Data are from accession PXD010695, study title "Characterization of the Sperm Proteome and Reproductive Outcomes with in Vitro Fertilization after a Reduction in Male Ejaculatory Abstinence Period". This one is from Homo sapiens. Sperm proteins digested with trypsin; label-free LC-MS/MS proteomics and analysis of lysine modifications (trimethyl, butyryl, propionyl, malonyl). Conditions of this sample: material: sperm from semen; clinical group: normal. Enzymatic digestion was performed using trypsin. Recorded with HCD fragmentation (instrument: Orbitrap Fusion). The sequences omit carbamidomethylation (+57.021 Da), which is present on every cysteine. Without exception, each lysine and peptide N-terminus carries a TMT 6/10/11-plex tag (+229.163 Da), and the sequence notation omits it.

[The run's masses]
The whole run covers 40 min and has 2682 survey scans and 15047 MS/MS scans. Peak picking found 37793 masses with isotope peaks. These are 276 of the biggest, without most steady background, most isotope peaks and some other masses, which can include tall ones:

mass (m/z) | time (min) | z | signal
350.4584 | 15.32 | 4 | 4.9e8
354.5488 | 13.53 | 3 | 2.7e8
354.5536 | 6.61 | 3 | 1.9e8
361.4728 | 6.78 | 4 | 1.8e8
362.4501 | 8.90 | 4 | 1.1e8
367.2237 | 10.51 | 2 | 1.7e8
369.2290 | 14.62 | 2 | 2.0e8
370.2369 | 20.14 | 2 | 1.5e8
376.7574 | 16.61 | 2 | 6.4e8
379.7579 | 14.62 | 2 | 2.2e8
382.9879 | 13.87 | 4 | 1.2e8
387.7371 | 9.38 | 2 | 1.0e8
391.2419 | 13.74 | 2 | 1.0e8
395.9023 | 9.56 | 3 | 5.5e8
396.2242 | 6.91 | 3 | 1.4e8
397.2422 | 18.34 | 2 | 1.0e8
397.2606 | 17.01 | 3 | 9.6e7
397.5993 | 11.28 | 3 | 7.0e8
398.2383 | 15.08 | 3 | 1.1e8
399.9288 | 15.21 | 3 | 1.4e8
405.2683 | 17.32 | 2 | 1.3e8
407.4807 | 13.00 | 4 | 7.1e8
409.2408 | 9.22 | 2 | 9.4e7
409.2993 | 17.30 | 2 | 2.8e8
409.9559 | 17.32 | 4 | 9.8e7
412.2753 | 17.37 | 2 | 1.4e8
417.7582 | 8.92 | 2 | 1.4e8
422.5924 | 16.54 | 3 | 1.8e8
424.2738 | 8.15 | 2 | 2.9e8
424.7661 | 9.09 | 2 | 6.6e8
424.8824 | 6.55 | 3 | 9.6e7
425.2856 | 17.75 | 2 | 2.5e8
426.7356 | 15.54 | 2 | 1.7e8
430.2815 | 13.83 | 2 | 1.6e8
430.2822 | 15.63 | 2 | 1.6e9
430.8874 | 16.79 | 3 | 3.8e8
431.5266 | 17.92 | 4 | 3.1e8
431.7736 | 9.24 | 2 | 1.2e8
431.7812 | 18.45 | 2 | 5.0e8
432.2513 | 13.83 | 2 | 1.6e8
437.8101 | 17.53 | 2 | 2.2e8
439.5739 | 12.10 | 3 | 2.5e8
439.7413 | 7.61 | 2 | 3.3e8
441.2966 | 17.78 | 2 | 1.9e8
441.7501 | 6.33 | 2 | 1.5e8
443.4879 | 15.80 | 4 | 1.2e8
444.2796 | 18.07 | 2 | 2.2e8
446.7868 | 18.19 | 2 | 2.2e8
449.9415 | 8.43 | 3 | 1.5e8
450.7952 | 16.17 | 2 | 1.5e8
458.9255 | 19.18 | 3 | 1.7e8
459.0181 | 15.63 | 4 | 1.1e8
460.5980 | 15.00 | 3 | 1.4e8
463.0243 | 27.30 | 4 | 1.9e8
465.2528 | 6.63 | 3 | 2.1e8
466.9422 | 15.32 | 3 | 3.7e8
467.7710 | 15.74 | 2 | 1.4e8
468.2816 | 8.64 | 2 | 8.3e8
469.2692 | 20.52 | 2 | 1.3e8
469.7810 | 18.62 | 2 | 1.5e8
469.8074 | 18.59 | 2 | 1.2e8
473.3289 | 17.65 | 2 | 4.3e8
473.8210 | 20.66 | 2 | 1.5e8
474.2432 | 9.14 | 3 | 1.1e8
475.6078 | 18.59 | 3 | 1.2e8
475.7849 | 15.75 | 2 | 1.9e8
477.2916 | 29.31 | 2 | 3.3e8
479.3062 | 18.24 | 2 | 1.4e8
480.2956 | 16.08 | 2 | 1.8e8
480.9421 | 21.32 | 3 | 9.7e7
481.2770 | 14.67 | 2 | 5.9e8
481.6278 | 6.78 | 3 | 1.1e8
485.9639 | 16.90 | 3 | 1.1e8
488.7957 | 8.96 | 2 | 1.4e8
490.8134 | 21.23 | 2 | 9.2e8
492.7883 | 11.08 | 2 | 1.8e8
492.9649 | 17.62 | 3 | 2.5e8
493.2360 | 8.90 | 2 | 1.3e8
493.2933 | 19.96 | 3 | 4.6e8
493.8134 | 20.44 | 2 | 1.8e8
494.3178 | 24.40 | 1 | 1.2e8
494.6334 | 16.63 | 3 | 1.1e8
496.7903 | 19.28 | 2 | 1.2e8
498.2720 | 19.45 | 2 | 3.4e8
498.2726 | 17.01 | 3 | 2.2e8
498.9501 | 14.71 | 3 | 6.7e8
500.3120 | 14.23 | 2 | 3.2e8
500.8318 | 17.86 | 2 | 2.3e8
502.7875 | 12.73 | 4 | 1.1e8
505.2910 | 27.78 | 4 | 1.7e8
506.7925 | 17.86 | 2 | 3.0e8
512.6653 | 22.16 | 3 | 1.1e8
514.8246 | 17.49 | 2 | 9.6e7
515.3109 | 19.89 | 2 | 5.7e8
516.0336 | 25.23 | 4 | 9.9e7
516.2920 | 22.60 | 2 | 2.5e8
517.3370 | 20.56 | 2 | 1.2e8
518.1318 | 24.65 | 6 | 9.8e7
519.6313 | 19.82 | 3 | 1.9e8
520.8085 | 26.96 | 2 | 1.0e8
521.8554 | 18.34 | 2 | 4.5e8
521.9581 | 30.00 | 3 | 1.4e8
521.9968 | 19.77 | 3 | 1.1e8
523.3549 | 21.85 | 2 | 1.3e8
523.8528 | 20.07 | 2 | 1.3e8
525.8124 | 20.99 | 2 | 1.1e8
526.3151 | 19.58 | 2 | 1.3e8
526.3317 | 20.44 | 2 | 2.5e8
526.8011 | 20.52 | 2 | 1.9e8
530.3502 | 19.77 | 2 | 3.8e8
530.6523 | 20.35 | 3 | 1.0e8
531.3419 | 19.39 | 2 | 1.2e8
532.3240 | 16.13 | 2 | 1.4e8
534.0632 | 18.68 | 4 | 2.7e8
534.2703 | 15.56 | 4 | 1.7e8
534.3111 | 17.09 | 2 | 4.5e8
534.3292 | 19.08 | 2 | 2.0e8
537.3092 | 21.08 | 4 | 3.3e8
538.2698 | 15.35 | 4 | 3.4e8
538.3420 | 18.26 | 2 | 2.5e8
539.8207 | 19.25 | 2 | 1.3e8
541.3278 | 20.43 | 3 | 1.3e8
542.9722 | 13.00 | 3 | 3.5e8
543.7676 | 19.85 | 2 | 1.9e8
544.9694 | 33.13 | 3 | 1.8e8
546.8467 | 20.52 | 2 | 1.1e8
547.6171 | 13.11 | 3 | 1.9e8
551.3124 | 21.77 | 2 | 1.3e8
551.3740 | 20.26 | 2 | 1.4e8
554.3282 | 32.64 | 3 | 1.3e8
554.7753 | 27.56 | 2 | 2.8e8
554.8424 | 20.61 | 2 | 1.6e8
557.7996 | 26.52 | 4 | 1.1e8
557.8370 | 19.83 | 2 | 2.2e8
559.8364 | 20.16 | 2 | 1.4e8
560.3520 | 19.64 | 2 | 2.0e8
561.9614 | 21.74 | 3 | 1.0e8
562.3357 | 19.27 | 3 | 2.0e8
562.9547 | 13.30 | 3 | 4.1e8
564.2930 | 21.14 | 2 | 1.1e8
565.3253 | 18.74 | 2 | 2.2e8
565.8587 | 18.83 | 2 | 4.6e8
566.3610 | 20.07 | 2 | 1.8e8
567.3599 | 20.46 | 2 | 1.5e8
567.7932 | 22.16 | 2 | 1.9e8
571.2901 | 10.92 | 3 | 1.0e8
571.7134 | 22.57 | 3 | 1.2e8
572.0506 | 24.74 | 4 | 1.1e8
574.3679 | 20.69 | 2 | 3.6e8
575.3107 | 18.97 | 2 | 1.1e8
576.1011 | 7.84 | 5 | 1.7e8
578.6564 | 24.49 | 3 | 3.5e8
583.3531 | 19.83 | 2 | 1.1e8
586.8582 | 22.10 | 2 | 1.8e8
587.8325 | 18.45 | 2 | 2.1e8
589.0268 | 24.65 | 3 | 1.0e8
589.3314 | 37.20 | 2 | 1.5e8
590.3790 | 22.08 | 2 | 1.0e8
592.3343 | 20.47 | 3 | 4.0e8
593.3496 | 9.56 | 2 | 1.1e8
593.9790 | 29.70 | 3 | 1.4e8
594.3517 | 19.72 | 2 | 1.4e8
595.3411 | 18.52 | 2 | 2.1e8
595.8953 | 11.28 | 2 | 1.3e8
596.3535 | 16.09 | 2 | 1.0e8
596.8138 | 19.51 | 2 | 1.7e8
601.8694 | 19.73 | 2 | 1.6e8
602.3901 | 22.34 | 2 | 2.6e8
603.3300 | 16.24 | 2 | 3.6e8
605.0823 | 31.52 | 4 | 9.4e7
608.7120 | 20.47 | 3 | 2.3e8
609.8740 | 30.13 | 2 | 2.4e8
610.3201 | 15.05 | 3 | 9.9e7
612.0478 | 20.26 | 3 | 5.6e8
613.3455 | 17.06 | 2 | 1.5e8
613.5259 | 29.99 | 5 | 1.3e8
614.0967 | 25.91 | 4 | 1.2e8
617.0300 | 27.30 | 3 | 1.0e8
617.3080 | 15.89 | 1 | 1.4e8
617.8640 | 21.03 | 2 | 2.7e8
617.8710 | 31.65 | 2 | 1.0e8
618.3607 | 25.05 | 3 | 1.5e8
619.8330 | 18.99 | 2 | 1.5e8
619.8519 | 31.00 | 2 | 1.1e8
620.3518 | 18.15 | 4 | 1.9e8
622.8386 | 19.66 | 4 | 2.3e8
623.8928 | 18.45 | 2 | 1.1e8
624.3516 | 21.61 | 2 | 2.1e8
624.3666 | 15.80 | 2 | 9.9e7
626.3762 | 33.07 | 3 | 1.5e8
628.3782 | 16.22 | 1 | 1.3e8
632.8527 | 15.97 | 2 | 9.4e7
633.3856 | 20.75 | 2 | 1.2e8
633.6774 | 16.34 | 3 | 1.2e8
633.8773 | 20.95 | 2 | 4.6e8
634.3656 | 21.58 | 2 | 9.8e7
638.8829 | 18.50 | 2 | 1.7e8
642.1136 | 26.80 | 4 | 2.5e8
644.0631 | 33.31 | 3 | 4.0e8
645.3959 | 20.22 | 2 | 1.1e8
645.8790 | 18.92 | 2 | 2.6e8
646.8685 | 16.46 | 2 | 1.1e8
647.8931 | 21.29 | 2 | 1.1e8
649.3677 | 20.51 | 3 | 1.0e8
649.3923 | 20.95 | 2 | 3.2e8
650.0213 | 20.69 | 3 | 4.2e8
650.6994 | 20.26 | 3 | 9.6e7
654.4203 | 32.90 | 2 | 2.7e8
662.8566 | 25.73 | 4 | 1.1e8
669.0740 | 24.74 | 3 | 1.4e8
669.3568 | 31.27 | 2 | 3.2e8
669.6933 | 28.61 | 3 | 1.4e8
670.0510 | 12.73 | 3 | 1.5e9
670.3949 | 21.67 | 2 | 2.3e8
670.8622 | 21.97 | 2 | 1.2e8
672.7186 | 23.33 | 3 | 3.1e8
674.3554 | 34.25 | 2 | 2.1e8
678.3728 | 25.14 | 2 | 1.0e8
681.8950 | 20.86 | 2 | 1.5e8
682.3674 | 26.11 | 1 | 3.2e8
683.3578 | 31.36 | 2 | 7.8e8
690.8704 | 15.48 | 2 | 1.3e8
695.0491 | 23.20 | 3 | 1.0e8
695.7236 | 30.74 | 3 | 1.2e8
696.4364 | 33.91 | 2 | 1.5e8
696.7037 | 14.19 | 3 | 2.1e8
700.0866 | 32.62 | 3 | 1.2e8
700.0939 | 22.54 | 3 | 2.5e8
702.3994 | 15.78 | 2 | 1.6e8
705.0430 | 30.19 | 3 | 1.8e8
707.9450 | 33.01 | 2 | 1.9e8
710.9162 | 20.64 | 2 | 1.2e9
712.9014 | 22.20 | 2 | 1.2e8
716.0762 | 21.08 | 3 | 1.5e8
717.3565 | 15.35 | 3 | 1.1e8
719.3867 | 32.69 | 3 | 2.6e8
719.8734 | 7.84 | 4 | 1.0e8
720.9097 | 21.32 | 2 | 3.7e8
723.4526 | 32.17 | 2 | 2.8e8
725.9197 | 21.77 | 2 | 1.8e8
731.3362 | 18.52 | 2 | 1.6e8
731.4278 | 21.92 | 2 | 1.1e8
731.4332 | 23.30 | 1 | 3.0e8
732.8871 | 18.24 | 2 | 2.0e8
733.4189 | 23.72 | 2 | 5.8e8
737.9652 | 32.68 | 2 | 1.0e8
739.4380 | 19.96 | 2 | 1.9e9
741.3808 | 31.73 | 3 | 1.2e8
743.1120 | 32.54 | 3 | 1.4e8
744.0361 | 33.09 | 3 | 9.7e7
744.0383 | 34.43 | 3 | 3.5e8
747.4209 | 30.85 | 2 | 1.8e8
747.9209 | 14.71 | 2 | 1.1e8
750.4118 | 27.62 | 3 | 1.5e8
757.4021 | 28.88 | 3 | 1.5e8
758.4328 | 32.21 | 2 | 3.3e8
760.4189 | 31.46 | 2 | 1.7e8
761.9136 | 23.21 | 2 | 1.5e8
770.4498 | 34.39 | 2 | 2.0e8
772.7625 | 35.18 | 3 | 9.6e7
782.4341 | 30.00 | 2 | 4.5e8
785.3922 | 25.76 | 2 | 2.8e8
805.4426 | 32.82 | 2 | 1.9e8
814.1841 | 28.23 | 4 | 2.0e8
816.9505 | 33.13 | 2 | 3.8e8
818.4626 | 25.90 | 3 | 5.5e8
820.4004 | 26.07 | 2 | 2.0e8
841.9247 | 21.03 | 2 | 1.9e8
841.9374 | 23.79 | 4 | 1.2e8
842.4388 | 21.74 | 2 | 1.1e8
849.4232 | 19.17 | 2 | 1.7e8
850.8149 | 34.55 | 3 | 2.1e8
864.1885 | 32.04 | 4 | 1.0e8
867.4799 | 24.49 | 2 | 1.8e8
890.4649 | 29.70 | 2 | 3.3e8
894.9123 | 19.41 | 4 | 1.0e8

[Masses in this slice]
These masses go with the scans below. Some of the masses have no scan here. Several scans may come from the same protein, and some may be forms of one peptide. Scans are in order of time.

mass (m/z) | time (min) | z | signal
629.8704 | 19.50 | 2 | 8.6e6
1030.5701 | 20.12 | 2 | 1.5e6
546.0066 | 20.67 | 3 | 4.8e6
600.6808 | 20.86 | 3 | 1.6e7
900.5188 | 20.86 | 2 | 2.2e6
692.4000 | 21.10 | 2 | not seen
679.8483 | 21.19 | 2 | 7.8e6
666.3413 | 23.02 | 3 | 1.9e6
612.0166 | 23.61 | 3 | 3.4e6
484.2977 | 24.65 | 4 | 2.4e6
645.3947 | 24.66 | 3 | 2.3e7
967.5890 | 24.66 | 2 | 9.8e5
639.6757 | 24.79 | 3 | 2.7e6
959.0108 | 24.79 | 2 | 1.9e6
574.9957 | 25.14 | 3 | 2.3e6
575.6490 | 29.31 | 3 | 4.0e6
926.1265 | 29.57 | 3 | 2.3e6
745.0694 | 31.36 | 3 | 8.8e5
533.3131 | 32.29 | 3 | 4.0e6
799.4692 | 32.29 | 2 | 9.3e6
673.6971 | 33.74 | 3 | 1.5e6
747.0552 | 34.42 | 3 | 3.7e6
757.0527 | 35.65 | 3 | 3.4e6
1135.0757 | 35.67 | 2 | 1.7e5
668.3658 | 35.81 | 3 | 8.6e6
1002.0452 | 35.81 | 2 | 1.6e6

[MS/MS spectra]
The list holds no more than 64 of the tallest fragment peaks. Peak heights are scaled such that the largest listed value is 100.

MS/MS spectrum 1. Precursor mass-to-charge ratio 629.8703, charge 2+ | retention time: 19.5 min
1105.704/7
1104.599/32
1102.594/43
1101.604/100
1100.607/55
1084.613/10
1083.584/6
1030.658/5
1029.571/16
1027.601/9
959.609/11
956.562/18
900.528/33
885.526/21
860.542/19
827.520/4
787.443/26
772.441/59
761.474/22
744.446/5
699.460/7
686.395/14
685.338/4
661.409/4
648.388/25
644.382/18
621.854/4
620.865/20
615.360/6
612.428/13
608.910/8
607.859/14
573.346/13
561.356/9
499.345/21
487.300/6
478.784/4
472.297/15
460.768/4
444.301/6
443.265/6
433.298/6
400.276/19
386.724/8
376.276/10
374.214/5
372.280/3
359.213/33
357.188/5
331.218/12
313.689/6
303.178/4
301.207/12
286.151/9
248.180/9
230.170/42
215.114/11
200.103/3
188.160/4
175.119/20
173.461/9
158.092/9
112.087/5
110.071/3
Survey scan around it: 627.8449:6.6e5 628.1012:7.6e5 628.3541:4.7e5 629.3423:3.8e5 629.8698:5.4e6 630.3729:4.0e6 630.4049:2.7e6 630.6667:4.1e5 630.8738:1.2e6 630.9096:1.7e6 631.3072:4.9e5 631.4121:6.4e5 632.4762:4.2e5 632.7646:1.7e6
Putative IDs:
  ELTAQIAAGR - near certain
From: ATP-binding cassette sub-family F member 3 (ABCF3, Q9NUQ8)
Assignments:
ion	m/z
R-NH3 immonium	112.087
y1-NH3	158.092
y1	175.119
int AAG	200.103
y2-NH3	215.114
cleaved tag	230.170
y3-NH3	286.151
y3	303.178
a1	331.218
y4-NH3	357.188
b1	359.213
y4	374.214
a2	444.301
b2	472.297
y5	487.300
b3	573.346
y6	615.360
precursor-H2O++	620.865
b4	644.382
y7	686.395
a5	744.446
b5	772.441
y8	787.443
b6	885.526
y9	900.528
b7	956.562
b8	1027.601
b9	1084.613
Another precursor seems to contribute: AVVISGAGK (2+, m/z 630.41): y1 376.276, b2 400.276, y2 433.298, b3 499.345, y4 561.356, b4 612.428, y5 648.388, b5 699.460, y6 761.474, b7 827.520, y7 860.542, y8 959.609

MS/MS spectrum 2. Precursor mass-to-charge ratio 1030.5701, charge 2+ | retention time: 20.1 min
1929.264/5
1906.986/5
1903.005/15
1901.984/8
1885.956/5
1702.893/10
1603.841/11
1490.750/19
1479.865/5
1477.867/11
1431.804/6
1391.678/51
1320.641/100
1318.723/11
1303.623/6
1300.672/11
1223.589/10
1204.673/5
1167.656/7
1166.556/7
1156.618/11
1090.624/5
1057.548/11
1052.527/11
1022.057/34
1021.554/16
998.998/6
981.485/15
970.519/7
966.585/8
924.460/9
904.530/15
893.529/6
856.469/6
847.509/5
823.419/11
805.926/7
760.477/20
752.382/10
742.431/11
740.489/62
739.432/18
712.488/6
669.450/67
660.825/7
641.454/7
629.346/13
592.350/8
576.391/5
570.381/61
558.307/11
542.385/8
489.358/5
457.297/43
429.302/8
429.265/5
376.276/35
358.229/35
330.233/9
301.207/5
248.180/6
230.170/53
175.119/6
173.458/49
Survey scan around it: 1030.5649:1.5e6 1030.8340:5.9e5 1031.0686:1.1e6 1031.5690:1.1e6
Putative IDs:
  AQEAINNSVGSPSSIK - near certain
From: Outer dynein arm-docking complex subunit 4 (ODAD4, Q96NG3)
Assignments:
ion	m/z
cleaved tag	230.170
b1	301.207
y1	376.276
b2	429.265
y2	489.358
b3	558.307
y3	576.391
b4	629.346
b5	742.431
y5	760.477
y6	847.509
b6	856.469
y7	904.530
b7	970.519
precursor-NH3++	1022.057
b8	1057.548
y9	1090.624
b9	1156.618
y10	1204.673
b11	1300.672
y11	1318.723
y12	1431.804
Another precursor seems to contribute: QVLVAPGNAGTACSEK (2+, m/z 1030.56): b2 457.297, b3 570.381, y3 592.350, b4 669.450, b5 740.489, y4 752.382, y5 823.419, y6 924.460, y7 981.485, y8 1052.527, y10 1223.589, y11 1320.641, y12 1391.678, y13 1490.750, y14 1603.841, y15 1702.893

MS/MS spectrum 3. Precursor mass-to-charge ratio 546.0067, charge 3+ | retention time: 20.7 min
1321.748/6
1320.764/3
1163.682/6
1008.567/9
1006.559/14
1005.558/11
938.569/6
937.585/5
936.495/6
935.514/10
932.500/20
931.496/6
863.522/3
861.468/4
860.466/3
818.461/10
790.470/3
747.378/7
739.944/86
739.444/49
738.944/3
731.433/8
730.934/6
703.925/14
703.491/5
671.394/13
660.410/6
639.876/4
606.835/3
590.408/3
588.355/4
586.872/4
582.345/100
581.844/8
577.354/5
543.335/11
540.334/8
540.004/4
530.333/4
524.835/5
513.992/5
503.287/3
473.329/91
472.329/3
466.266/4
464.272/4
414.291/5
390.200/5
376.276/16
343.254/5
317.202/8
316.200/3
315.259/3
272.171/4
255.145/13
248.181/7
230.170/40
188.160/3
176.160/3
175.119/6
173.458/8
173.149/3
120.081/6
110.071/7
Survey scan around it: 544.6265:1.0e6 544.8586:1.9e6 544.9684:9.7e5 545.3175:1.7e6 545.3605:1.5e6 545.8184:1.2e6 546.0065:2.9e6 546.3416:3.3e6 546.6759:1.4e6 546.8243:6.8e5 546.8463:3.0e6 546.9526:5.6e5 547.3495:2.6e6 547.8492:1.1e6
Putative IDs:
  SFLNKDPK - near certain
From: Protein kinase C iota type (PRKCI, P41743)
Assignments:
ion	m/z
F immonium	120.081
cleaved tag	230.170
b1	317.202
y1	376.276
b2	464.272
y2	473.329
b5++	524.835
y5++	530.333
precursor-H2O+++	540.004
precursor-NH3+++	540.334
b3	577.354
b6++	582.345
y6++	586.872
y3	588.355
y7++	660.410
b6	1163.682

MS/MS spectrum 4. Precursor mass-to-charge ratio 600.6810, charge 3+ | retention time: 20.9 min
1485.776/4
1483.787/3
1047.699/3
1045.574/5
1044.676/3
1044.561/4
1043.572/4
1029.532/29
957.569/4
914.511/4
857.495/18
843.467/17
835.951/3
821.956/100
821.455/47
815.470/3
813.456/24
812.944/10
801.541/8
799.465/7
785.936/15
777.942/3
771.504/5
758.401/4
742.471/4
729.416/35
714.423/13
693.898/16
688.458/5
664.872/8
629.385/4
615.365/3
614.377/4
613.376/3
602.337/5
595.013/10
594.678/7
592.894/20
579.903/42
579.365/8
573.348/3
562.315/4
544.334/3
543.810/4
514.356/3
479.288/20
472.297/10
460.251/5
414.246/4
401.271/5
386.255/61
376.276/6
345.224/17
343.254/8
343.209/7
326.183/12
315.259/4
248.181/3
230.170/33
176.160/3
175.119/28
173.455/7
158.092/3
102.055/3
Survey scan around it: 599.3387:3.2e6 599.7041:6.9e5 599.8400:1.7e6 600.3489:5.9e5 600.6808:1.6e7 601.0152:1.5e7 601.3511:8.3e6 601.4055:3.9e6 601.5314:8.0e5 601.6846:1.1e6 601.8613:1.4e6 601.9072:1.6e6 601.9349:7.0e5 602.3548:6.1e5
Putative IDs:
  LEEIEADKAPAR - near certain
From: ATP-binding cassette sub-family F member 3 (ABCF3, Q9NUQ8)
Assignments:
ion	m/z
E immonium	102.055
y1-NH3	158.092
y1	175.119
cleaved tag	230.170
a1	315.259
y3-NH3	326.183
y3	343.209
b1	343.254
y5++	386.255
y4	414.246
b2	472.297
y7++	479.288
y8++	543.810
a3	573.348
precursor-H2O+++	594.678
precursor-H2O+++ iso1	595.013
int ADKA	615.365
y10++	664.872
b8++	693.898
b4	714.423
b9++	729.416
y5	771.504
b10++	777.942
b11++	813.456
a5	815.470
b5	843.467
b6	914.511
y7	957.569
b7	1029.532

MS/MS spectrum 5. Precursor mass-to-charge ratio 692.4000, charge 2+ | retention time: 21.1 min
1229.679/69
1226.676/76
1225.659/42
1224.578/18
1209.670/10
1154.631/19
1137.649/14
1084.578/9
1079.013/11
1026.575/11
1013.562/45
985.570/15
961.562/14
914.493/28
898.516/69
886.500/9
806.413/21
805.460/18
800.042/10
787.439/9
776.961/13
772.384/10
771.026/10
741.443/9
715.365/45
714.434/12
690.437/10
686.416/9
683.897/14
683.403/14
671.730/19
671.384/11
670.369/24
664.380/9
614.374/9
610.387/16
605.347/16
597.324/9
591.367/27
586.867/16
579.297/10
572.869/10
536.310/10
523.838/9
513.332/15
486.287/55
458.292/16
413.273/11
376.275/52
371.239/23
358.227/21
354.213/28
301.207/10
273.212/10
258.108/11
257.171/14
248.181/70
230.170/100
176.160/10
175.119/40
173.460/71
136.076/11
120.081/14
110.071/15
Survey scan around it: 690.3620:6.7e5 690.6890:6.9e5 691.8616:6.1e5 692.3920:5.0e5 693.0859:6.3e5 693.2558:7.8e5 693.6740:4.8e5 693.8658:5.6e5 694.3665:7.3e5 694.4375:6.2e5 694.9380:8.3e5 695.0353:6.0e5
Putative IDs:
  GAQPSPFVPVR - near certain
From: Maestro heat-like repeat-containing protein family member 7 (MROH7, Q68CQ1)
Assignments:
ion	m/z
F immonium	120.081
y1	175.119
cleaved tag	230.170
y3-NH3	354.213
b2	358.227
y3	371.239
a3	458.292
b3	486.287
b5	670.369
precursor-H2O++	683.403
precursor-NH3++	683.897
y6	714.434
a7	886.500
y8	898.516
b7	914.493
a8	985.570
b8	1013.562
y9	1026.575
b10	1209.670

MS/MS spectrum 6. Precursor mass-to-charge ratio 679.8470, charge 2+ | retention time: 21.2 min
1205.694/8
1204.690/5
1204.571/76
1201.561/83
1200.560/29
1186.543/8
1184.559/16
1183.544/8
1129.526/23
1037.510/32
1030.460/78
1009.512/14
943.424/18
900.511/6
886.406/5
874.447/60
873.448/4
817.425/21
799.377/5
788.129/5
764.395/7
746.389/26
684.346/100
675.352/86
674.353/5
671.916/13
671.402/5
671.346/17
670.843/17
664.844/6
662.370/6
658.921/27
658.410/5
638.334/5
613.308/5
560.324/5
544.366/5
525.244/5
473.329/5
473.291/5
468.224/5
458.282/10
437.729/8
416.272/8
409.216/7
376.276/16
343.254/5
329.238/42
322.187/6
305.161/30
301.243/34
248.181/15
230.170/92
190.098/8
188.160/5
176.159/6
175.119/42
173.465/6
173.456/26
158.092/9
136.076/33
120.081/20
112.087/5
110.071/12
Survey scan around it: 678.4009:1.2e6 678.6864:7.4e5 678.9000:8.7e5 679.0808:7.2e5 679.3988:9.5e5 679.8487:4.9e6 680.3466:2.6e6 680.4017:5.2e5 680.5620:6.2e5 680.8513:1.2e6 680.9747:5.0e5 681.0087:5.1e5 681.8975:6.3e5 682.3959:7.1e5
Putative IDs:
  VSGSDAAGYFR - near certain
From: Testis-specific H1 histone (H1-7, Q75WM6)
Assignments:
ion	m/z
R-NH3 immonium	112.087
F immonium	120.081
Y immonium	136.076
y1-NH3	158.092
y1	175.119
cleaved tag	230.170
a1	301.243
y2-NH3	305.161
y2	322.187
b1	329.238
b2	416.272
y3-NH3	468.224
b3	473.291
y4-NH3	525.244
b4	560.324
y5	613.308
precursor-H2O++	670.843
precursor-H2O++ iso1	671.346
b5	675.352
y6	684.346
b6	746.389
y7	799.377
b7	817.425
b8	874.447
y8	886.406
y9	943.424
a9	1009.512
y10	1030.460
b9	1037.510

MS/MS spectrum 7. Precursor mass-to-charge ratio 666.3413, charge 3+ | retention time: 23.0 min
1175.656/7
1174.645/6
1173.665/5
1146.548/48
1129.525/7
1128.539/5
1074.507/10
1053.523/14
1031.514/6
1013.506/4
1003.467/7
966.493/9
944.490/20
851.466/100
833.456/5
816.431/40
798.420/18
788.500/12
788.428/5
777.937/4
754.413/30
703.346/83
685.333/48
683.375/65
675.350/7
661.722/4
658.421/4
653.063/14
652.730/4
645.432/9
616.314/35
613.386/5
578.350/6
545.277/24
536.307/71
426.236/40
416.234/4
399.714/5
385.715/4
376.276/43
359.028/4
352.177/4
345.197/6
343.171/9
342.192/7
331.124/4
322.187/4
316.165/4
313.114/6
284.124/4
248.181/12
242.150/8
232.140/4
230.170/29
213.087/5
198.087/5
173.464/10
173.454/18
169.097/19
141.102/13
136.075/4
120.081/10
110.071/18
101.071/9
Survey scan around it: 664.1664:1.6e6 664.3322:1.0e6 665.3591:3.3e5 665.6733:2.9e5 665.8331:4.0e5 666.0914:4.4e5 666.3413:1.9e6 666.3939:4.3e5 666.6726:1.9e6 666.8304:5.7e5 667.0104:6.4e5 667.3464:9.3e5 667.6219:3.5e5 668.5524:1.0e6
Putative IDs:
  DAEASLQSDPAFCK - near certain
From: Outer dynein arm-docking complex subunit 4 (ODAD4, Q96NG3)
Assignments:
ion	m/z
Q immonium	101.071
F immonium	120.081
int PA-CO	141.102
int PA	169.097
int DP	213.087
cleaved tag	230.170
int LQ	242.150
int DPA	284.124
int QSD-H2O	313.114
int PAF	316.165
int QSD	331.124
y3++	342.192
b1	345.197
y1	376.276
b2	416.234
y5++	426.236
y2	536.307
b3	545.277
b4	616.314
a5	675.350
y3	683.375
b5-H2O	685.333
b5	703.346
y4	754.413
b6-H2O	798.420
b6	816.431
y5	851.466
b7	944.490
y6	966.493
b8-H2O	1013.506
b8	1031.514
y7	1053.523
b9-H2O	1128.539
b9-NH3	1129.525
b9	1146.548

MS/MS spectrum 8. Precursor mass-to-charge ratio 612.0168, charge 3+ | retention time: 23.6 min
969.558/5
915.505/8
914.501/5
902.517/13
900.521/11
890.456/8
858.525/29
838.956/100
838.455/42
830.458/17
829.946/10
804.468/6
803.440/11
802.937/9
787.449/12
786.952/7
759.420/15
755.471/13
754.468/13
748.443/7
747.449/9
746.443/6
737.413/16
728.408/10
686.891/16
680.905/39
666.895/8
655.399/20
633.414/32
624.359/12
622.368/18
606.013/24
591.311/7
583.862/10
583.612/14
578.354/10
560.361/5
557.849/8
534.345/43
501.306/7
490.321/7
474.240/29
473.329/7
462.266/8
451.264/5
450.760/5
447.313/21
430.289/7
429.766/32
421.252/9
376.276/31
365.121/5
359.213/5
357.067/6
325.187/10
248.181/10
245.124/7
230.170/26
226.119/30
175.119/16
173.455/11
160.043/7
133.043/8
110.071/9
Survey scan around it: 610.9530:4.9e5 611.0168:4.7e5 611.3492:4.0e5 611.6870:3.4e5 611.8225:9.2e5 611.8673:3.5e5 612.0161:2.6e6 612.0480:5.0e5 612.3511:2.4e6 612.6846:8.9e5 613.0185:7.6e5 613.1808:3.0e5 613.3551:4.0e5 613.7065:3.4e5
Putative IDs:
  EDLKGLEETVSR - near certain
From: Kinesin heavy chain isoform 5C (KIF5C, O60282)
Assignments:
ion	m/z
y1	175.119
cleaved tag	230.170
y2-NH3	245.124
b1	359.213
y4	462.266
b2	474.240
b5++	501.306
b6++	557.849
y5	591.311
precursor-H2O+++	606.013
b7++	622.368
y9++	624.359
y10++	680.905
b8++	686.891
b9-H2O++	728.408
b9++	737.413
b10++	786.952
b10++ iso1	787.449
b11++	830.458
y8	890.456

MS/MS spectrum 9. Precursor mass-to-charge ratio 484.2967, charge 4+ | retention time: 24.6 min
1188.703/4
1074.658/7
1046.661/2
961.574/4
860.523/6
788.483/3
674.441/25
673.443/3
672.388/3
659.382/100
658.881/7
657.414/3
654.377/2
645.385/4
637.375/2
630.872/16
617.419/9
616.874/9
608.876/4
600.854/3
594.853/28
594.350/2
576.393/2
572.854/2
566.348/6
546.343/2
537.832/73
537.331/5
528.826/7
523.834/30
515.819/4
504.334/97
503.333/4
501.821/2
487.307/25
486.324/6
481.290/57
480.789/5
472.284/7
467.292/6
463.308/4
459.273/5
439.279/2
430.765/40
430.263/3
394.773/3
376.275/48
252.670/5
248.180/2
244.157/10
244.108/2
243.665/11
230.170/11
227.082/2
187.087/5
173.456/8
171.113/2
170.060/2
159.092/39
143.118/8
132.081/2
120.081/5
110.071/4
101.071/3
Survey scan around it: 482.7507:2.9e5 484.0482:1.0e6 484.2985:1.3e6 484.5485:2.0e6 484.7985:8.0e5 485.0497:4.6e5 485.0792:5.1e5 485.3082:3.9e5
Putative IDs:
  KSADTLWGIQK - near certain
From: L-lactate dehydrogenase A chain (LDHA, P00338)
Assignments:
ion	m/z
Q immonium	101.071
int GI-CO	143.118
W immonium	159.092
int GI	171.113
cleaved tag	230.170
int WG	244.108
y2-NH3++	244.157
y2++	252.670
y1	376.275
b4++	430.765
b5-H2O++	472.284
b5++	481.290
y2-H2O	486.324
y6++	487.307
y2	504.334
b6-H2O++	528.826
b6++	537.832
y3	617.419
b7++	630.872
y4-NH3	657.414
b8++	659.382
y4	674.441
b4	860.523
b5	961.574
a6	1046.661
b6	1074.658

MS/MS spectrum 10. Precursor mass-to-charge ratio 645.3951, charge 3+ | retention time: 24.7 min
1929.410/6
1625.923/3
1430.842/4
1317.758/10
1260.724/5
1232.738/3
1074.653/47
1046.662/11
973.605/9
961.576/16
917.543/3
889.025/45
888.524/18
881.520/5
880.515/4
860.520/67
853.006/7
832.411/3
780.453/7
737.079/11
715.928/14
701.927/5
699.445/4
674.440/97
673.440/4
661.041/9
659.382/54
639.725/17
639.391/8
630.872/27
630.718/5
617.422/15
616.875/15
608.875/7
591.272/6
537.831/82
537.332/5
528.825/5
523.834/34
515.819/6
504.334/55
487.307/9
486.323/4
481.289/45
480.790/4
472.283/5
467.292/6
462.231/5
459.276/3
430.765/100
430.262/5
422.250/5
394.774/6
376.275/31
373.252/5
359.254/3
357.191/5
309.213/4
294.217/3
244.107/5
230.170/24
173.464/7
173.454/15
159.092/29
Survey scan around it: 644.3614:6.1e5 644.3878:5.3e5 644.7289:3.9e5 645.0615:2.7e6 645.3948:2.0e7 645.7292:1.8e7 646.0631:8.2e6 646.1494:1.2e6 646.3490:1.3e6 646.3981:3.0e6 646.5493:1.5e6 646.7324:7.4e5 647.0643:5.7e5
Same neutral mass as scan 9, in a different charge state and at about the same time. Recurring here: that scan's b6++, b7++, b8++, y1, y2, y3, y4 and y6++.
Putative IDs:
  KSADTLWGIQK - near certain
From: L-lactate dehydrogenase A chain (LDHA, P00338)
Assignments:
ion	m/z
W immonium	159.092
cleaved tag	230.170
int WG	244.107
b1++	294.217
y3++	309.213
int LWG	357.191
b3++	373.252
y1	376.275
b4-NH3++	422.250
b4++	430.765
b5-H2O++	472.283
b5++	481.289
y2-H2O	486.323
y6++	487.307
y2	504.334
b6-H2O++	528.825
b6++	537.831
y3	617.422
b7++	630.872
precursor-H2O+++	639.391
precursor-H2O+++ iso1	639.725
b8++	659.382
y4	674.440
b9++	715.928
b4	860.520
b5	961.576
y6	973.605
a6	1046.662
b6	1074.653
a7	1232.738
b7	1260.724
b8	1317.758
b9	1430.842

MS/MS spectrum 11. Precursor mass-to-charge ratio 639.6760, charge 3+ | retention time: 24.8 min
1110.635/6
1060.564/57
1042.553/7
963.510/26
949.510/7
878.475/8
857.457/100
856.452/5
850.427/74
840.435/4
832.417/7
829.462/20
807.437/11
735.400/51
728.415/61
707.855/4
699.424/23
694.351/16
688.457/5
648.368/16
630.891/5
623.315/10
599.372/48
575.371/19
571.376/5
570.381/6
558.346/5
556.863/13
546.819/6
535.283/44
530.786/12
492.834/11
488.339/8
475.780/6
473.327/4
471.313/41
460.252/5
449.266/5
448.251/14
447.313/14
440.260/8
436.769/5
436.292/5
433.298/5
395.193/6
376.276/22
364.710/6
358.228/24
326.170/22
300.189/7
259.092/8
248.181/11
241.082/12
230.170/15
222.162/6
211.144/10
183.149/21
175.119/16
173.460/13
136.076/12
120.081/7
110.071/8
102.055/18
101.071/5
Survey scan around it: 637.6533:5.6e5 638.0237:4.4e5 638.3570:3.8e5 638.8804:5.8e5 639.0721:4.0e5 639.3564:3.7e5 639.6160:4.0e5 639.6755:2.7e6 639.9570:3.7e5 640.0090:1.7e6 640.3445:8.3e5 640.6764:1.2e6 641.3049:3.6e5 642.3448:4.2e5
Putative IDs:
  QIQEEPLDSLSSSVR - near certain
From: Maestro heat-like repeat-containing protein family member 7 (MROH7, Q68CQ1)
Assignments:
ion	m/z
Q immonium	101.071
E immonium	102.055
y1	175.119
int PL-CO	183.149
int PL	211.144
cleaved tag	230.170
int EE-H2O	241.082
int EE	259.092
int PLD	326.170
b1	358.228
y4	448.251
b2	471.313
y10++	530.786
y5	535.283
a3	571.376
b3	599.372
y6	648.368
b4	728.415
y7	735.400
a5	829.462
y8-H2O	832.417
b5-NH3	840.435
y8	850.427
b5	857.457
y9	963.510
y10-H2O	1042.553
y10	1060.564

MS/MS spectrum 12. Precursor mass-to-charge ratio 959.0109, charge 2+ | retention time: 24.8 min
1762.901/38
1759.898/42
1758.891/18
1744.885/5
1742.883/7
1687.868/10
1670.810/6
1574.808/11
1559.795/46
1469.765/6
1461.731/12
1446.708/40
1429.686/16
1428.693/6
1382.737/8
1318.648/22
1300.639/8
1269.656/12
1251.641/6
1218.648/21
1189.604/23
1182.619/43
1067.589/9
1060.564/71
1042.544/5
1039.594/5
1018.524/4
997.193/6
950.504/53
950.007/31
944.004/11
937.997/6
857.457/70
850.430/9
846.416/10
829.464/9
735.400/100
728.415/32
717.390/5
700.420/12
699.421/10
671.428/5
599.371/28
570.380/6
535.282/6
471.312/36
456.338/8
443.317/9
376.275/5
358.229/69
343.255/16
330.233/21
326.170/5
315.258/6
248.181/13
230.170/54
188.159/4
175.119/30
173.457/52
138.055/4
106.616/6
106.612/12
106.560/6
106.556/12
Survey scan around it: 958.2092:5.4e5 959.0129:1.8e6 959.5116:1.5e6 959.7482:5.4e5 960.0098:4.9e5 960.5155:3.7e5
The same neutral mass as scan 11, in a different charge state and at about the same time. Recurring here: scan 11's b3, b4, b5, y1, y5, y7, y8 and y10.
Putative IDs:
  QIQEEPLDSLSSSVR - near certain
From: Maestro heat-like repeat-containing protein family member 7 (MROH7, Q68CQ1)
Assignments:
ion	m/z
y1	175.119
cleaved tag	230.170
int PLD	326.170
a1	330.233
b1	358.229
a2	443.317
b2	471.312
y5	535.282
b3	599.371
a4	700.420
y7-H2O	717.390
b4	728.415
y7	735.400
a5	829.464
y8	850.430
b5	857.457
precursor-H2O++	950.007
precursor-NH3++	950.504
a7	1039.594
y10-H2O	1042.544
y10	1060.564
b7	1067.589
b8	1182.619
y11	1189.604
b9-H2O	1251.641
b9	1269.656
y12-H2O	1300.639
y12	1318.648
b10	1382.737
y13-H2O	1428.693
y13-NH3	1429.686
y13	1446.708
b11	1469.765
y14	1559.795

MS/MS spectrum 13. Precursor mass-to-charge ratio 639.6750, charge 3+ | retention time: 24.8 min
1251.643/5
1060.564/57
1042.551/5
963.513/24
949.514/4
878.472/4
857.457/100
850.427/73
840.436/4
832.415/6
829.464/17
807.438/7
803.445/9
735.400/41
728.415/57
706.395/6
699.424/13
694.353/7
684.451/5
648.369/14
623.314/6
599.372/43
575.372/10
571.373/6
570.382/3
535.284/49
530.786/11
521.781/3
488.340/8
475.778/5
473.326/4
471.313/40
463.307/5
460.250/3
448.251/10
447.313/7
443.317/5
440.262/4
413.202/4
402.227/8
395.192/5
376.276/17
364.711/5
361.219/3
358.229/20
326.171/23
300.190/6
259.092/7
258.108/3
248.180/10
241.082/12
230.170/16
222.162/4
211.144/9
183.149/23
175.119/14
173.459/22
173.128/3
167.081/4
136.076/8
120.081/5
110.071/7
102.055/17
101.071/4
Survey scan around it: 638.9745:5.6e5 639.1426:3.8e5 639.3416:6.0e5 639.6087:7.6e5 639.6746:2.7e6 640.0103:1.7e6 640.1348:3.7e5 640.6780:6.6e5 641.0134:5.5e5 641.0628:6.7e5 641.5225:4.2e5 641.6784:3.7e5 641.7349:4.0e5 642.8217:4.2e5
Same precursor as scan 11 and at about the same time. Shared peaks include scan 11's y4, y5, y6, y7, y8, y9, y10 and y10++.
Putative IDs:
  QIQEEPLDSLSSSVR - near certain
From: Maestro heat-like repeat-containing protein family member 7 (MROH7, Q68CQ1)
Assignments:
ion	m/z
Q immonium	101.071
E immonium	102.055
y1	175.119
int PL-CO	183.149
int PL	211.144
cleaved tag	230.170
int EE-H2O	241.082
int QE	258.108
int EE	259.092
int PLD	326.171
b1	358.229
y3	361.219
int PLDS	413.202
a2	443.317
y4	448.251
b2	471.313
y10-H2O++	521.781
y10++	530.786
y5	535.284
a3	571.373
b3	599.372
y6	648.369
b4	728.415
y7	735.400
a5	829.464
y8-H2O	832.415
b5-NH3	840.436
y8	850.427
b5	857.457
y9	963.513
y10-H2O	1042.551
y10	1060.564
b9-H2O	1251.643

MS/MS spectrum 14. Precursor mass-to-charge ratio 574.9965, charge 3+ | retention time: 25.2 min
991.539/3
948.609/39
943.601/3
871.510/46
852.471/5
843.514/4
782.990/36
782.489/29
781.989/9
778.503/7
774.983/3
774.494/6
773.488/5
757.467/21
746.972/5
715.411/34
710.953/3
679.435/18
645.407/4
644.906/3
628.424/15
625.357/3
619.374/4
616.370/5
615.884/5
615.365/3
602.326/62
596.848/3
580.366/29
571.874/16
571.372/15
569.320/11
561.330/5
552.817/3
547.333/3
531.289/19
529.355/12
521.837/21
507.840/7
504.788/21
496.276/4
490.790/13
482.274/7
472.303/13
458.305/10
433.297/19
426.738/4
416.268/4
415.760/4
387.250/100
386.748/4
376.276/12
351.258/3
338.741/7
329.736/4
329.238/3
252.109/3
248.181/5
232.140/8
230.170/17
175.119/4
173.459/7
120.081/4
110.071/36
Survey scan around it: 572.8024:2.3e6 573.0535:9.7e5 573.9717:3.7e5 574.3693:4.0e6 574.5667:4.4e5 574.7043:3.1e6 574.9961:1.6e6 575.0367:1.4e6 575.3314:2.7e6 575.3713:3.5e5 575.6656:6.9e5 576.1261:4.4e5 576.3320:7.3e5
Putative IDs:
  VSLVENHLAGLEGR - near certain
From: Cilia- and flagella-associated protein 91 (CFAP91, Q7Z4T9)
Assignments:
ion	m/z
H immonium	110.071
y1	175.119
cleaved tag	230.170
y2	232.140
b1	329.238
b2	416.268
y8++	426.738
b7-NH3++	496.276
b7++	504.788
b3	529.355
y5	531.289
b8-NH3++	552.817
b8++	561.330
precursor-NH3+++	569.320
b9++	596.848
y6	602.326
b10++	625.357
b4	628.424
y7	715.411
b5	757.467
a6	843.514
y8	852.471
b6	871.510
b7-NH3	991.539
Another precursor seems to contribute: AKDGLVVFGK (3+, m/z 574.37): y1 376.276, y2 433.297, y3 580.366, y4 679.435, b3 773.488, y5 778.503, b5 943.601, y7 948.609

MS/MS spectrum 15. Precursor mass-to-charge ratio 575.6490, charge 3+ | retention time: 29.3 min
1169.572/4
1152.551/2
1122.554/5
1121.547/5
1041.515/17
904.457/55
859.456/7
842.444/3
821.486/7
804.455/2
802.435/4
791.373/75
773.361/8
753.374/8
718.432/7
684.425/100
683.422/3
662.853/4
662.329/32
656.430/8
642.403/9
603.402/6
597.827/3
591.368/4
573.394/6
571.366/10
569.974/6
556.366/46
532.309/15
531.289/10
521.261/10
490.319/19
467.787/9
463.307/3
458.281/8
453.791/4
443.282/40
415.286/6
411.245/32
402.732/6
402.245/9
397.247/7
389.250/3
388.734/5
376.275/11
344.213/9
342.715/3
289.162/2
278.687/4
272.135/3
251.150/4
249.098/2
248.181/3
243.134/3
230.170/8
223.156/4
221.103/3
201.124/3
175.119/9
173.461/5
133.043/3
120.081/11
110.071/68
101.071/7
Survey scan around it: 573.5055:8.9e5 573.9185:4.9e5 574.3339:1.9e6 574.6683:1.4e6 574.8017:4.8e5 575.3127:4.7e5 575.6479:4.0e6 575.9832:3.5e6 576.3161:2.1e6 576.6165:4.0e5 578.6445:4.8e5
Putative IDs:
  NVIQHLEMELNR - near certain
From: Kinesin heavy chain isoform 5C (KIF5C, O60282)
Assignments:
ion	m/z
Q immonium	101.071
H immonium	110.071
y1	175.119
int HL-CO	223.156
cleaved tag	230.170
int LE	243.134
int HL	251.150
y2-NH3	272.135
y2	289.162
b1	344.213
y3	402.245
b5-NH3++	402.732
b5++	411.245
a2	415.286
b2	443.282
b6++	467.787
y8++	521.261
y4	531.289
b7++	532.309
b3	556.366
precursor-NH3+++	569.974
b8++	597.827
a4	656.430
y5	662.329
b4	684.425
y6-H2O	773.361
y6	791.373
b5-NH3	804.455
b5	821.486
y7	904.457
y8	1041.515
y9-NH3	1152.551
y9	1169.572
Another precursor seems to contribute: DIIACGFDINK (3+, m/z 575.32): y1 376.275, b2 458.281, y2 490.319, b3 571.366, y3 603.402, b4 642.403, y4 718.432, b5 802.435, b6 859.456, b8 1121.547

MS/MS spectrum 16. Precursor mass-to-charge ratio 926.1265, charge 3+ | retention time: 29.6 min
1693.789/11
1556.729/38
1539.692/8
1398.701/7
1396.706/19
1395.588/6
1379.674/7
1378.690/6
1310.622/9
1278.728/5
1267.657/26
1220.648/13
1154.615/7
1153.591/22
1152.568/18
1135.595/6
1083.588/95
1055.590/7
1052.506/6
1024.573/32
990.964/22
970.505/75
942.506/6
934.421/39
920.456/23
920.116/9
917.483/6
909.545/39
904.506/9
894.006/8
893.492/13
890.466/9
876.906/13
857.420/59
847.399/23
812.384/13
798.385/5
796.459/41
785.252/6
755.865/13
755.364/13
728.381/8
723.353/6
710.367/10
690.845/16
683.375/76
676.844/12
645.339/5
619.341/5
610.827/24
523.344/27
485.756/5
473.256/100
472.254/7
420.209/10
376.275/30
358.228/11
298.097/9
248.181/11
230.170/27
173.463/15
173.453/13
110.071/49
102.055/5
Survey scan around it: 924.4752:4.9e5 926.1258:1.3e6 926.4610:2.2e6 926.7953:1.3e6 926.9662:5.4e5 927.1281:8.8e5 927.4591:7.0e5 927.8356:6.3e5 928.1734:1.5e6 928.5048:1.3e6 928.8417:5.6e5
Putative IDs:
  QDPGTELLHCENEDLICFK - near certain
From: Adenosine 5'-monophosphoramidase HINT3 (HINT3, Q9NQE9)
Assignments:
ion	m/z
E immonium	102.055
H immonium	110.071
cleaved tag	230.170
int HC	298.097
b1	358.228
y1	376.275
b2	473.256
y2	523.344
b9++	610.827
y3	683.375
b10++	690.845
b5-H2O	710.367
b5	728.381
b11++	755.364
b11++ iso1	755.865
y4	796.459
b12++	812.384
y11++	847.399
b6	857.420
b13++	876.906
y5	909.545
precursor-NH3+++	920.456
b14++	934.421
a7	942.506
b7	970.505
b15++	990.964
y6	1024.573
a8	1055.590
b8	1083.588
y7-H2O	1135.595
y17++	1152.568
b9	1220.648
y8	1267.657
y9-H2O	1378.690
y9-NH3	1379.674
y9	1396.706
y10-NH3	1539.692
y10	1556.729
y11	1693.789

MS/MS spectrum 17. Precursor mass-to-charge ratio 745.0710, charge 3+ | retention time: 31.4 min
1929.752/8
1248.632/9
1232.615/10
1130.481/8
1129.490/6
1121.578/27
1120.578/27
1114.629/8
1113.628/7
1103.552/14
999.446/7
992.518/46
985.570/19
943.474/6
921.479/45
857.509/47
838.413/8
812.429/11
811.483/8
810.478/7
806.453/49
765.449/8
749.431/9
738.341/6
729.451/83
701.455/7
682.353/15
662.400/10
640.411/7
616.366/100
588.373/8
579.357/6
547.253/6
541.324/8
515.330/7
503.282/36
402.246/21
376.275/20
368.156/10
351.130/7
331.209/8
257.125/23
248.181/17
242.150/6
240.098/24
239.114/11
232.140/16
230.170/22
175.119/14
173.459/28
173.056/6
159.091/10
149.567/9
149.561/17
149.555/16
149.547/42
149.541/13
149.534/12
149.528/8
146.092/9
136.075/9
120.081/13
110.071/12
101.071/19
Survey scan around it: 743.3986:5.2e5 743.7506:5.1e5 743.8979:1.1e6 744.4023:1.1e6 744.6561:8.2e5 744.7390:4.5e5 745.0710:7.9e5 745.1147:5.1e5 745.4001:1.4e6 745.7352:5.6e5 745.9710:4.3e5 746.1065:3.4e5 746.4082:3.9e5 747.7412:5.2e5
Putative IDs:
  SWIIQQQQADGSFLAVGR - near certain
From: C3 and PZP-like alpha-2-macroglobulin domain-containing protein 8 (CPAMD8, Q8IZJ3)
Assignments:
ion	m/z
Q immonium	101.071
F immonium	120.081
W immonium	159.091
int DG	173.056
y1	175.119
cleaved tag	230.170
y2	232.140
int IQ	242.150
int QQ	257.125
y3	331.209
y4	402.246
b2	503.282
y5	515.330
a3	588.373
b3	616.366
y6	662.400
a4	701.455
b4	729.451
y7	749.431
y8	806.453
b5	857.509
y9	921.479
b6	985.570
y10	992.518
y11-NH3	1103.552
b7	1113.628
b7 iso1	1114.629
y11	1120.578
y11 iso1	1121.578
y12	1248.632

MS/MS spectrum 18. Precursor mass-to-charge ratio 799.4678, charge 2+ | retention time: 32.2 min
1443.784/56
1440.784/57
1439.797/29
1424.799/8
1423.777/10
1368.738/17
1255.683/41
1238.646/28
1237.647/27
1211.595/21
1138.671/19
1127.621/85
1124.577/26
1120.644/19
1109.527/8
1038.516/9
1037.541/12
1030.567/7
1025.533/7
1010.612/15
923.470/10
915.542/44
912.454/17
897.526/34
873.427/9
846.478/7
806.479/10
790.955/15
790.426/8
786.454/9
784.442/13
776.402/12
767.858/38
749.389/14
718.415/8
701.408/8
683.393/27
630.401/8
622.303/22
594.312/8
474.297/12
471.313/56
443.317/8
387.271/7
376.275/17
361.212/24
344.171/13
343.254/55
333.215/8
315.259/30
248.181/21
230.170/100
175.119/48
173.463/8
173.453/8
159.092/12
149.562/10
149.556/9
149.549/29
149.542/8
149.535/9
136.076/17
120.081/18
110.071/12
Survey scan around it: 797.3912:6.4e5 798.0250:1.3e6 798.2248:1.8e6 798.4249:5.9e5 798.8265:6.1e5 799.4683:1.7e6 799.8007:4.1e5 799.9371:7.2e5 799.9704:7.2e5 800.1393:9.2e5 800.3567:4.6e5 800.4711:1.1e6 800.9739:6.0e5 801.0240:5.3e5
Putative IDs:
  IQPDTIIQVWR - near certain
From: Beta-hexosaminidase subunit alpha (HEXA, P06865)
Assignments:
ion	m/z
W immonium	159.092
y1	175.119
cleaved tag	230.170
a1	315.259
b1	343.254
y2-NH3	344.171
a2	443.317
b2	471.313
b4	683.393
y5	701.408
b5	784.442
precursor-NH3++	790.955
b6	897.526
y7	915.542
b7	1010.612
y8	1030.567
y9	1127.621
b8	1138.671
y10-NH3	1238.646
y10	1255.683

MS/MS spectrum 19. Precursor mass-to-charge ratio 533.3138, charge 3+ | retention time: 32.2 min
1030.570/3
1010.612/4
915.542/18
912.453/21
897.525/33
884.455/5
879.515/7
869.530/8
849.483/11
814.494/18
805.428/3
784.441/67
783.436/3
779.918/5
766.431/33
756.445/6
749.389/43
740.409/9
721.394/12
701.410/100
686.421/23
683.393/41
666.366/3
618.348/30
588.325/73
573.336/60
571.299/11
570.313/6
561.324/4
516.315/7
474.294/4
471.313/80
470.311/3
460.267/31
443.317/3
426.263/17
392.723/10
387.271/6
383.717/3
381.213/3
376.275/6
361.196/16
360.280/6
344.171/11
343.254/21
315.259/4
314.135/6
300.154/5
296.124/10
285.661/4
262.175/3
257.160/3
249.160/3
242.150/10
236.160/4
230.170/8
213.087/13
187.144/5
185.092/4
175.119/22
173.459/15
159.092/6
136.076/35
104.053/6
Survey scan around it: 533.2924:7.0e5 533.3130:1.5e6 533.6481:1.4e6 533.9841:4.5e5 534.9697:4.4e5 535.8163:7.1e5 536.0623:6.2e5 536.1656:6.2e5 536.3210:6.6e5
Same neutral mass as scan 18, in a different charge state and at about the same time. The peaks in common include that scan's b4, b5, b6, b7, y1, y5, y7 and y8.
Putative IDs:
  IQPDTIIQVWR - near certain
From: Beta-hexosaminidase subunit alpha (HEXA, P06865)
Assignments:
ion	m/z
W immonium	159.092
y1	175.119
int PD-CO	185.092
int PD	213.087
cleaved tag	230.170
int IQ	242.150
int PDT-H2O	296.124
int PDT	314.135
a1	315.259
b1	343.254
y2-NH3	344.171
y2	361.196
a2	443.317
y3	460.267
b2	471.313
y4-H2O	570.313
y4-NH3	571.299
y4	588.325
b4-NH3	666.366
b4	683.393
y5	701.410
a5	756.445
b5-H2O	766.431
b5	784.441
y6	814.494
a6	869.530
b6-H2O	879.515
b6	897.525
y7	915.542
b7	1010.612
y8	1030.570

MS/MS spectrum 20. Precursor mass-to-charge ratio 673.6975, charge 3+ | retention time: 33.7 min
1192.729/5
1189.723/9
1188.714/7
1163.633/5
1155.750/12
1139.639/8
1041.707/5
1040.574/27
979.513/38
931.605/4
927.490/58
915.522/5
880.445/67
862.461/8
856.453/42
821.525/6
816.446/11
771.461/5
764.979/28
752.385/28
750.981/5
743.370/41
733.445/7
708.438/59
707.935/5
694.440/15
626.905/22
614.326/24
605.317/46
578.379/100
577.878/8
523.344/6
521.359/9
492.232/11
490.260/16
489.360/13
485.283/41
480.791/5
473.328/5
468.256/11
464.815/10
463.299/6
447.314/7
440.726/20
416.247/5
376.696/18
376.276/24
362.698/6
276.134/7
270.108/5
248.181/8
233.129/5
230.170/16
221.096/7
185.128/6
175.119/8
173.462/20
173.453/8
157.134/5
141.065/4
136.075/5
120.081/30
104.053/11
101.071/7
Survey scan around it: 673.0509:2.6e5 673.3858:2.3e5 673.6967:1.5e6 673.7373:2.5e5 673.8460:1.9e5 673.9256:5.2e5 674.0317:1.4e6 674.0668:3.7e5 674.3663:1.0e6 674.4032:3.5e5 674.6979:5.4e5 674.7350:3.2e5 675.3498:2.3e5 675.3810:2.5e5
Putative IDs:
  DM[Oxidation]LFQVLALEEPNVR - near certain
From: Sepiapterin reductase (SPR, P35270)
Assignments:
ion	m/z
Q immonium	101.071
M immonium	104.053
F immonium	120.081
int LA-CO	157.134
y1	175.119
int LA	185.128
cleaved tag	230.170
int FQ	276.134
y4-NH3	468.256
y4	485.283
b2	492.232
b3	605.317
y5	614.326
y6	743.370
b4	752.385
b5-CH4SO	816.446
y7	856.453
b5	880.445
y8	927.490
b6	979.513
y9	1040.574
y10	1139.639
b8	1163.633

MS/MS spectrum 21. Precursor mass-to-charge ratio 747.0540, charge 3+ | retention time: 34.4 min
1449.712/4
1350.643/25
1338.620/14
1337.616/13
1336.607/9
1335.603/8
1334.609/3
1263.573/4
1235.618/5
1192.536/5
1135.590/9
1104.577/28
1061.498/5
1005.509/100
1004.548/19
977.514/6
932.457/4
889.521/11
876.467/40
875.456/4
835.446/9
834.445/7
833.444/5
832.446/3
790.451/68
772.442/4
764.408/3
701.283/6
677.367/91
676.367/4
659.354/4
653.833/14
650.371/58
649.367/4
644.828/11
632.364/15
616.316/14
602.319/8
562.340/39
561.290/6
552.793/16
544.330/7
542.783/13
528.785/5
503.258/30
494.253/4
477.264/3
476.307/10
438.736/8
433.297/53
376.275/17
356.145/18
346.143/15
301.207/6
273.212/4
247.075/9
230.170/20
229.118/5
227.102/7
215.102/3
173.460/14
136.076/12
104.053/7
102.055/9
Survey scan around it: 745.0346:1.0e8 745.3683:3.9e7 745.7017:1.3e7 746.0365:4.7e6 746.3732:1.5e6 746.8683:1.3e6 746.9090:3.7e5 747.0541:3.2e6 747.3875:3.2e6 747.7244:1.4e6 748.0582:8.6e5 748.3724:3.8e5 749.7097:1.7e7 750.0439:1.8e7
Putative IDs:
  FVSSPEEVMDVIDEGK - near certain
From: Kinesin heavy chain isoform 5C (KIF5C, O60282)
Assignments:
ion	m/z
E immonium	102.055
M immonium	104.053
int DV	215.102
int PE	227.102
int EV	229.118
cleaved tag	230.170
int MD	247.075
int VMD	346.143
int PEE	356.145
y1	376.275
y2	433.297
b2	476.307
y3-H2O	544.330
y3	562.340
b4-H2O	632.364
b4	650.371
y4-H2O	659.354
y4	677.367
int PEEVMD	701.283
y5-H2O	772.442
y5	790.451
b6	876.467
y6	889.521
a7	977.514
y7	1004.548
b7	1005.509
b8	1104.577
y8	1135.590
b9	1235.618
b10	1350.643
b11	1449.712

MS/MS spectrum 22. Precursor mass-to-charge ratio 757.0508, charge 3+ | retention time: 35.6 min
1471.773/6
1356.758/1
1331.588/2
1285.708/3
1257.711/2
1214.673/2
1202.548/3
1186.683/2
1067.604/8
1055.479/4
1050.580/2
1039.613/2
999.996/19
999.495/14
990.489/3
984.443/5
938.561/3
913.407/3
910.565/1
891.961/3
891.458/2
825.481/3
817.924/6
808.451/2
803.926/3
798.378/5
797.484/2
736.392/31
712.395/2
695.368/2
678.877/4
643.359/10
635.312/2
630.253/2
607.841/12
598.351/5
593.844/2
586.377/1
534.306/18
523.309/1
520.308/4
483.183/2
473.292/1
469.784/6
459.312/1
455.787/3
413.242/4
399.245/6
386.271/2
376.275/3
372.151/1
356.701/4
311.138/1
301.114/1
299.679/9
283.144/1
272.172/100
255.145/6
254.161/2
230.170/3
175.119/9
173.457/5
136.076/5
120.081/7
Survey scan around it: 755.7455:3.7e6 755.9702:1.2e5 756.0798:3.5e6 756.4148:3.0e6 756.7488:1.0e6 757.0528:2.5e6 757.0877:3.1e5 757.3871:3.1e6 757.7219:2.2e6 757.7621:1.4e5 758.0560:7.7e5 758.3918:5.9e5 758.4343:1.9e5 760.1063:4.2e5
Putative IDs:
  RPDNILEFAADYFTDPR - near certain
From: RIIa domain-containing protein 1 (RIIAD1, A6NNX1)
Assignments:
ion	m/z
F immonium	120.081
Y immonium	136.076
y1	175.119
cleaved tag	230.170
y2-H2O	254.161
y2-NH3	255.145
y2	272.172
int YF-CO	283.144
b3++	299.679
int YF	311.138
b4++	356.701
b1	386.271
b5++	413.242
b6++	469.784
b7++	534.306
b3	598.351
b8++	607.841
y5	635.312
b9++	643.359
b10++	678.877
b4-NH3	695.368
b4	712.395
b11++	736.392
a5	797.484
y6	798.378
b5-NH3	808.451
b12++	817.924
b5	825.481
b13++	891.458
b13++ iso1	891.961
a6	910.565
y7	913.407
b6	938.561
y8	984.443
b15-H2O++	990.489
b15++	999.495
b15++ iso1	999.996
a7	1039.613
b7-NH3	1050.580
y9	1055.479
b7	1067.604
a8	1186.683
y10	1202.548
b8	1214.673
a9	1257.711
b9	1285.708
y11	1331.588
b10	1356.758
b11	1471.773

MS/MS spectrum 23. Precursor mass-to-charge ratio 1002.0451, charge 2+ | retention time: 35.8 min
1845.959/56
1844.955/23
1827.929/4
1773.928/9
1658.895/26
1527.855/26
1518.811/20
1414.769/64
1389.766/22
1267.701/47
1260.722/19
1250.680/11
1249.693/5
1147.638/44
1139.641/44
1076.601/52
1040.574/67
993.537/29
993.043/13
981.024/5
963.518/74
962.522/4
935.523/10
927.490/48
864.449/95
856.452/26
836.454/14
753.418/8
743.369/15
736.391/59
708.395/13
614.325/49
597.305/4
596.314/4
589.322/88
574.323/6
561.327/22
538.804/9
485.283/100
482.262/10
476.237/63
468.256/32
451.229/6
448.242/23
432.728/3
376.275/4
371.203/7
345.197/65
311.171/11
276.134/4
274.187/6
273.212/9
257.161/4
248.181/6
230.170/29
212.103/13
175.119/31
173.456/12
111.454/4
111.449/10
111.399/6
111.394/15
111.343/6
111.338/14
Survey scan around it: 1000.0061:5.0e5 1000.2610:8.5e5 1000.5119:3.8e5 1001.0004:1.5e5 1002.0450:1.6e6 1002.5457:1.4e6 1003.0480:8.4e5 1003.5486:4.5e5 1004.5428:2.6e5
Against scan 20, the neutral mass is about 16.00 Da lighter. Shared peaks include scan 20's y1, y4, y5, y6, y7, y8, y9 and y10. Shifted by that mass: scan 20's b2 to 476.237, b3 to 589.322, b4 to 736.391, b5 to 864.449, b6 to 963.518.
Putative IDs:
  DMLFQVLALEEPNVR - near certain
From: Sepiapterin reductase (SPR, P35270)
Assignments:
ion	m/z
y1	175.119
int PN	212.103
cleaved tag	230.170
y2-NH3	257.161
y2	274.187
int FQ	276.134
int PNV	311.171
b1	345.197
y3-NH3	371.203
a2	448.242
y4-NH3	468.256
b2	476.237
y4	485.283
a3	561.327
b3	589.322
y5-H2O	596.314
y5-NH3	597.305
y5	614.325
a4	708.395
b4	736.391
y6	743.369
a5	836.454
y7	856.452
b5	864.449
y8	927.490
a6	935.523
b6	963.518
precursor-H2O++	993.043
precursor-NH3++	993.537
y9	1040.574
b7	1076.601
y10	1139.641
b8	1147.638
y11-H2O	1249.693
y11-NH3	1250.680
b9	1260.722
y11	1267.701
b10	1389.766
y12	1414.769
b11	1518.811
y13	1527.855
y14	1658.895

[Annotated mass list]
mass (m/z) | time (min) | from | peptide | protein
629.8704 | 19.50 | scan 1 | ELTAQIAAGR | ABCF3
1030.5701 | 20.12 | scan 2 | AQEAINNSVGSPSSIK | ODAD4
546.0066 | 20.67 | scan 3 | SFLNKDPK | PRKCI
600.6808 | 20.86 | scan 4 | LEEIEADKAPAR | ABCF3
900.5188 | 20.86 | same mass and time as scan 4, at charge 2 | LEEIEADKAPAR | ABCF3
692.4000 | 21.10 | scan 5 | GAQPSPFVPVR | MROH7
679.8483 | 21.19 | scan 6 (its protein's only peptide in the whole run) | VSGSDAAGYFR | H1-7 (rests on one peptide)
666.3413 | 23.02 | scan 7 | DAEASLQSDPAFCK | ODAD4
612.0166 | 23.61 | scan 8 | EDLKGLEETVSR | KIF5C
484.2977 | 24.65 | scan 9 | KSADTLWGIQK | LDHA
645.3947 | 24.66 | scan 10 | KSADTLWGIQK | LDHA
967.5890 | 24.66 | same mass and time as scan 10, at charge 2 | KSADTLWGIQK | LDHA
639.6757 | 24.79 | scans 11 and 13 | QIQEEPLDSLSSSVR | MROH7
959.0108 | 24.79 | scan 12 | QIQEEPLDSLSSSVR | MROH7
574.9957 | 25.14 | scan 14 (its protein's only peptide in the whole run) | VSLVENHLAGLEGR | CFAP91 (rests on one peptide)
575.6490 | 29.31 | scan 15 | NVIQHLEMELNR | KIF5C
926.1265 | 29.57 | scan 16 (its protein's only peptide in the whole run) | QDPGTELLHCENEDLICFK | HINT3 (rests on one peptide)
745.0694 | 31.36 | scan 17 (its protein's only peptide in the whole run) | SWIIQQQQADGSFLAVGR | CPAMD8 (rests on one peptide)
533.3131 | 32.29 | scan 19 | IQPDTIIQVWR | HEXA
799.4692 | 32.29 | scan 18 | IQPDTIIQVWR | HEXA
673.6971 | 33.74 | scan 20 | DM[Oxidation]LFQVLALEEPNVR | SPR
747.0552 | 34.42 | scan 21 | FVSSPEEVMDVIDEGK | KIF5C
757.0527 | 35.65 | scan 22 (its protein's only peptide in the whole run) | RPDNILEFAADYFTDPR | RIIAD1 (rests on one peptide)
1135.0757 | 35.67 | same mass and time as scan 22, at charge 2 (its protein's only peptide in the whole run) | RPDNILEFAADYFTDPR | RIIAD1 (rests on one peptide)
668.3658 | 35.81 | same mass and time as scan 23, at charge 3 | DMLFQVLALEEPNVR | SPR
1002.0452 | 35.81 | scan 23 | DMLFQVLALEEPNVR | SPR

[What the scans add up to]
- Scans 1 and 4: 2 peptides of ATP-binding cassette sub-family F member 3 (ABCF3, Q9NUQ8). These scans cover residues 270-279 and 295-306 of its 709 residues.
- Scans 2 and 7: 2 peptides of Outer dynein arm-docking complex subunit 4 (ODAD4, Q96NG3). These scans cover residues 69-82 and 123-138 of its 672 residues.
- Scans 5, 11, 12 and 13: 2 peptides of Maestro heat-like repeat-containing protein family member 7 (MROH7, Q68CQ1). These scans cover residues 465-479 and 894-904 of its 1323 residues.
- Scans 8, 15 and 21: 3 peptides of Kinesin heavy chain isoform 5C (KIF5C, O60282). These scans cover residues 173-188, 358-369 and 782-793 of its 957 residues.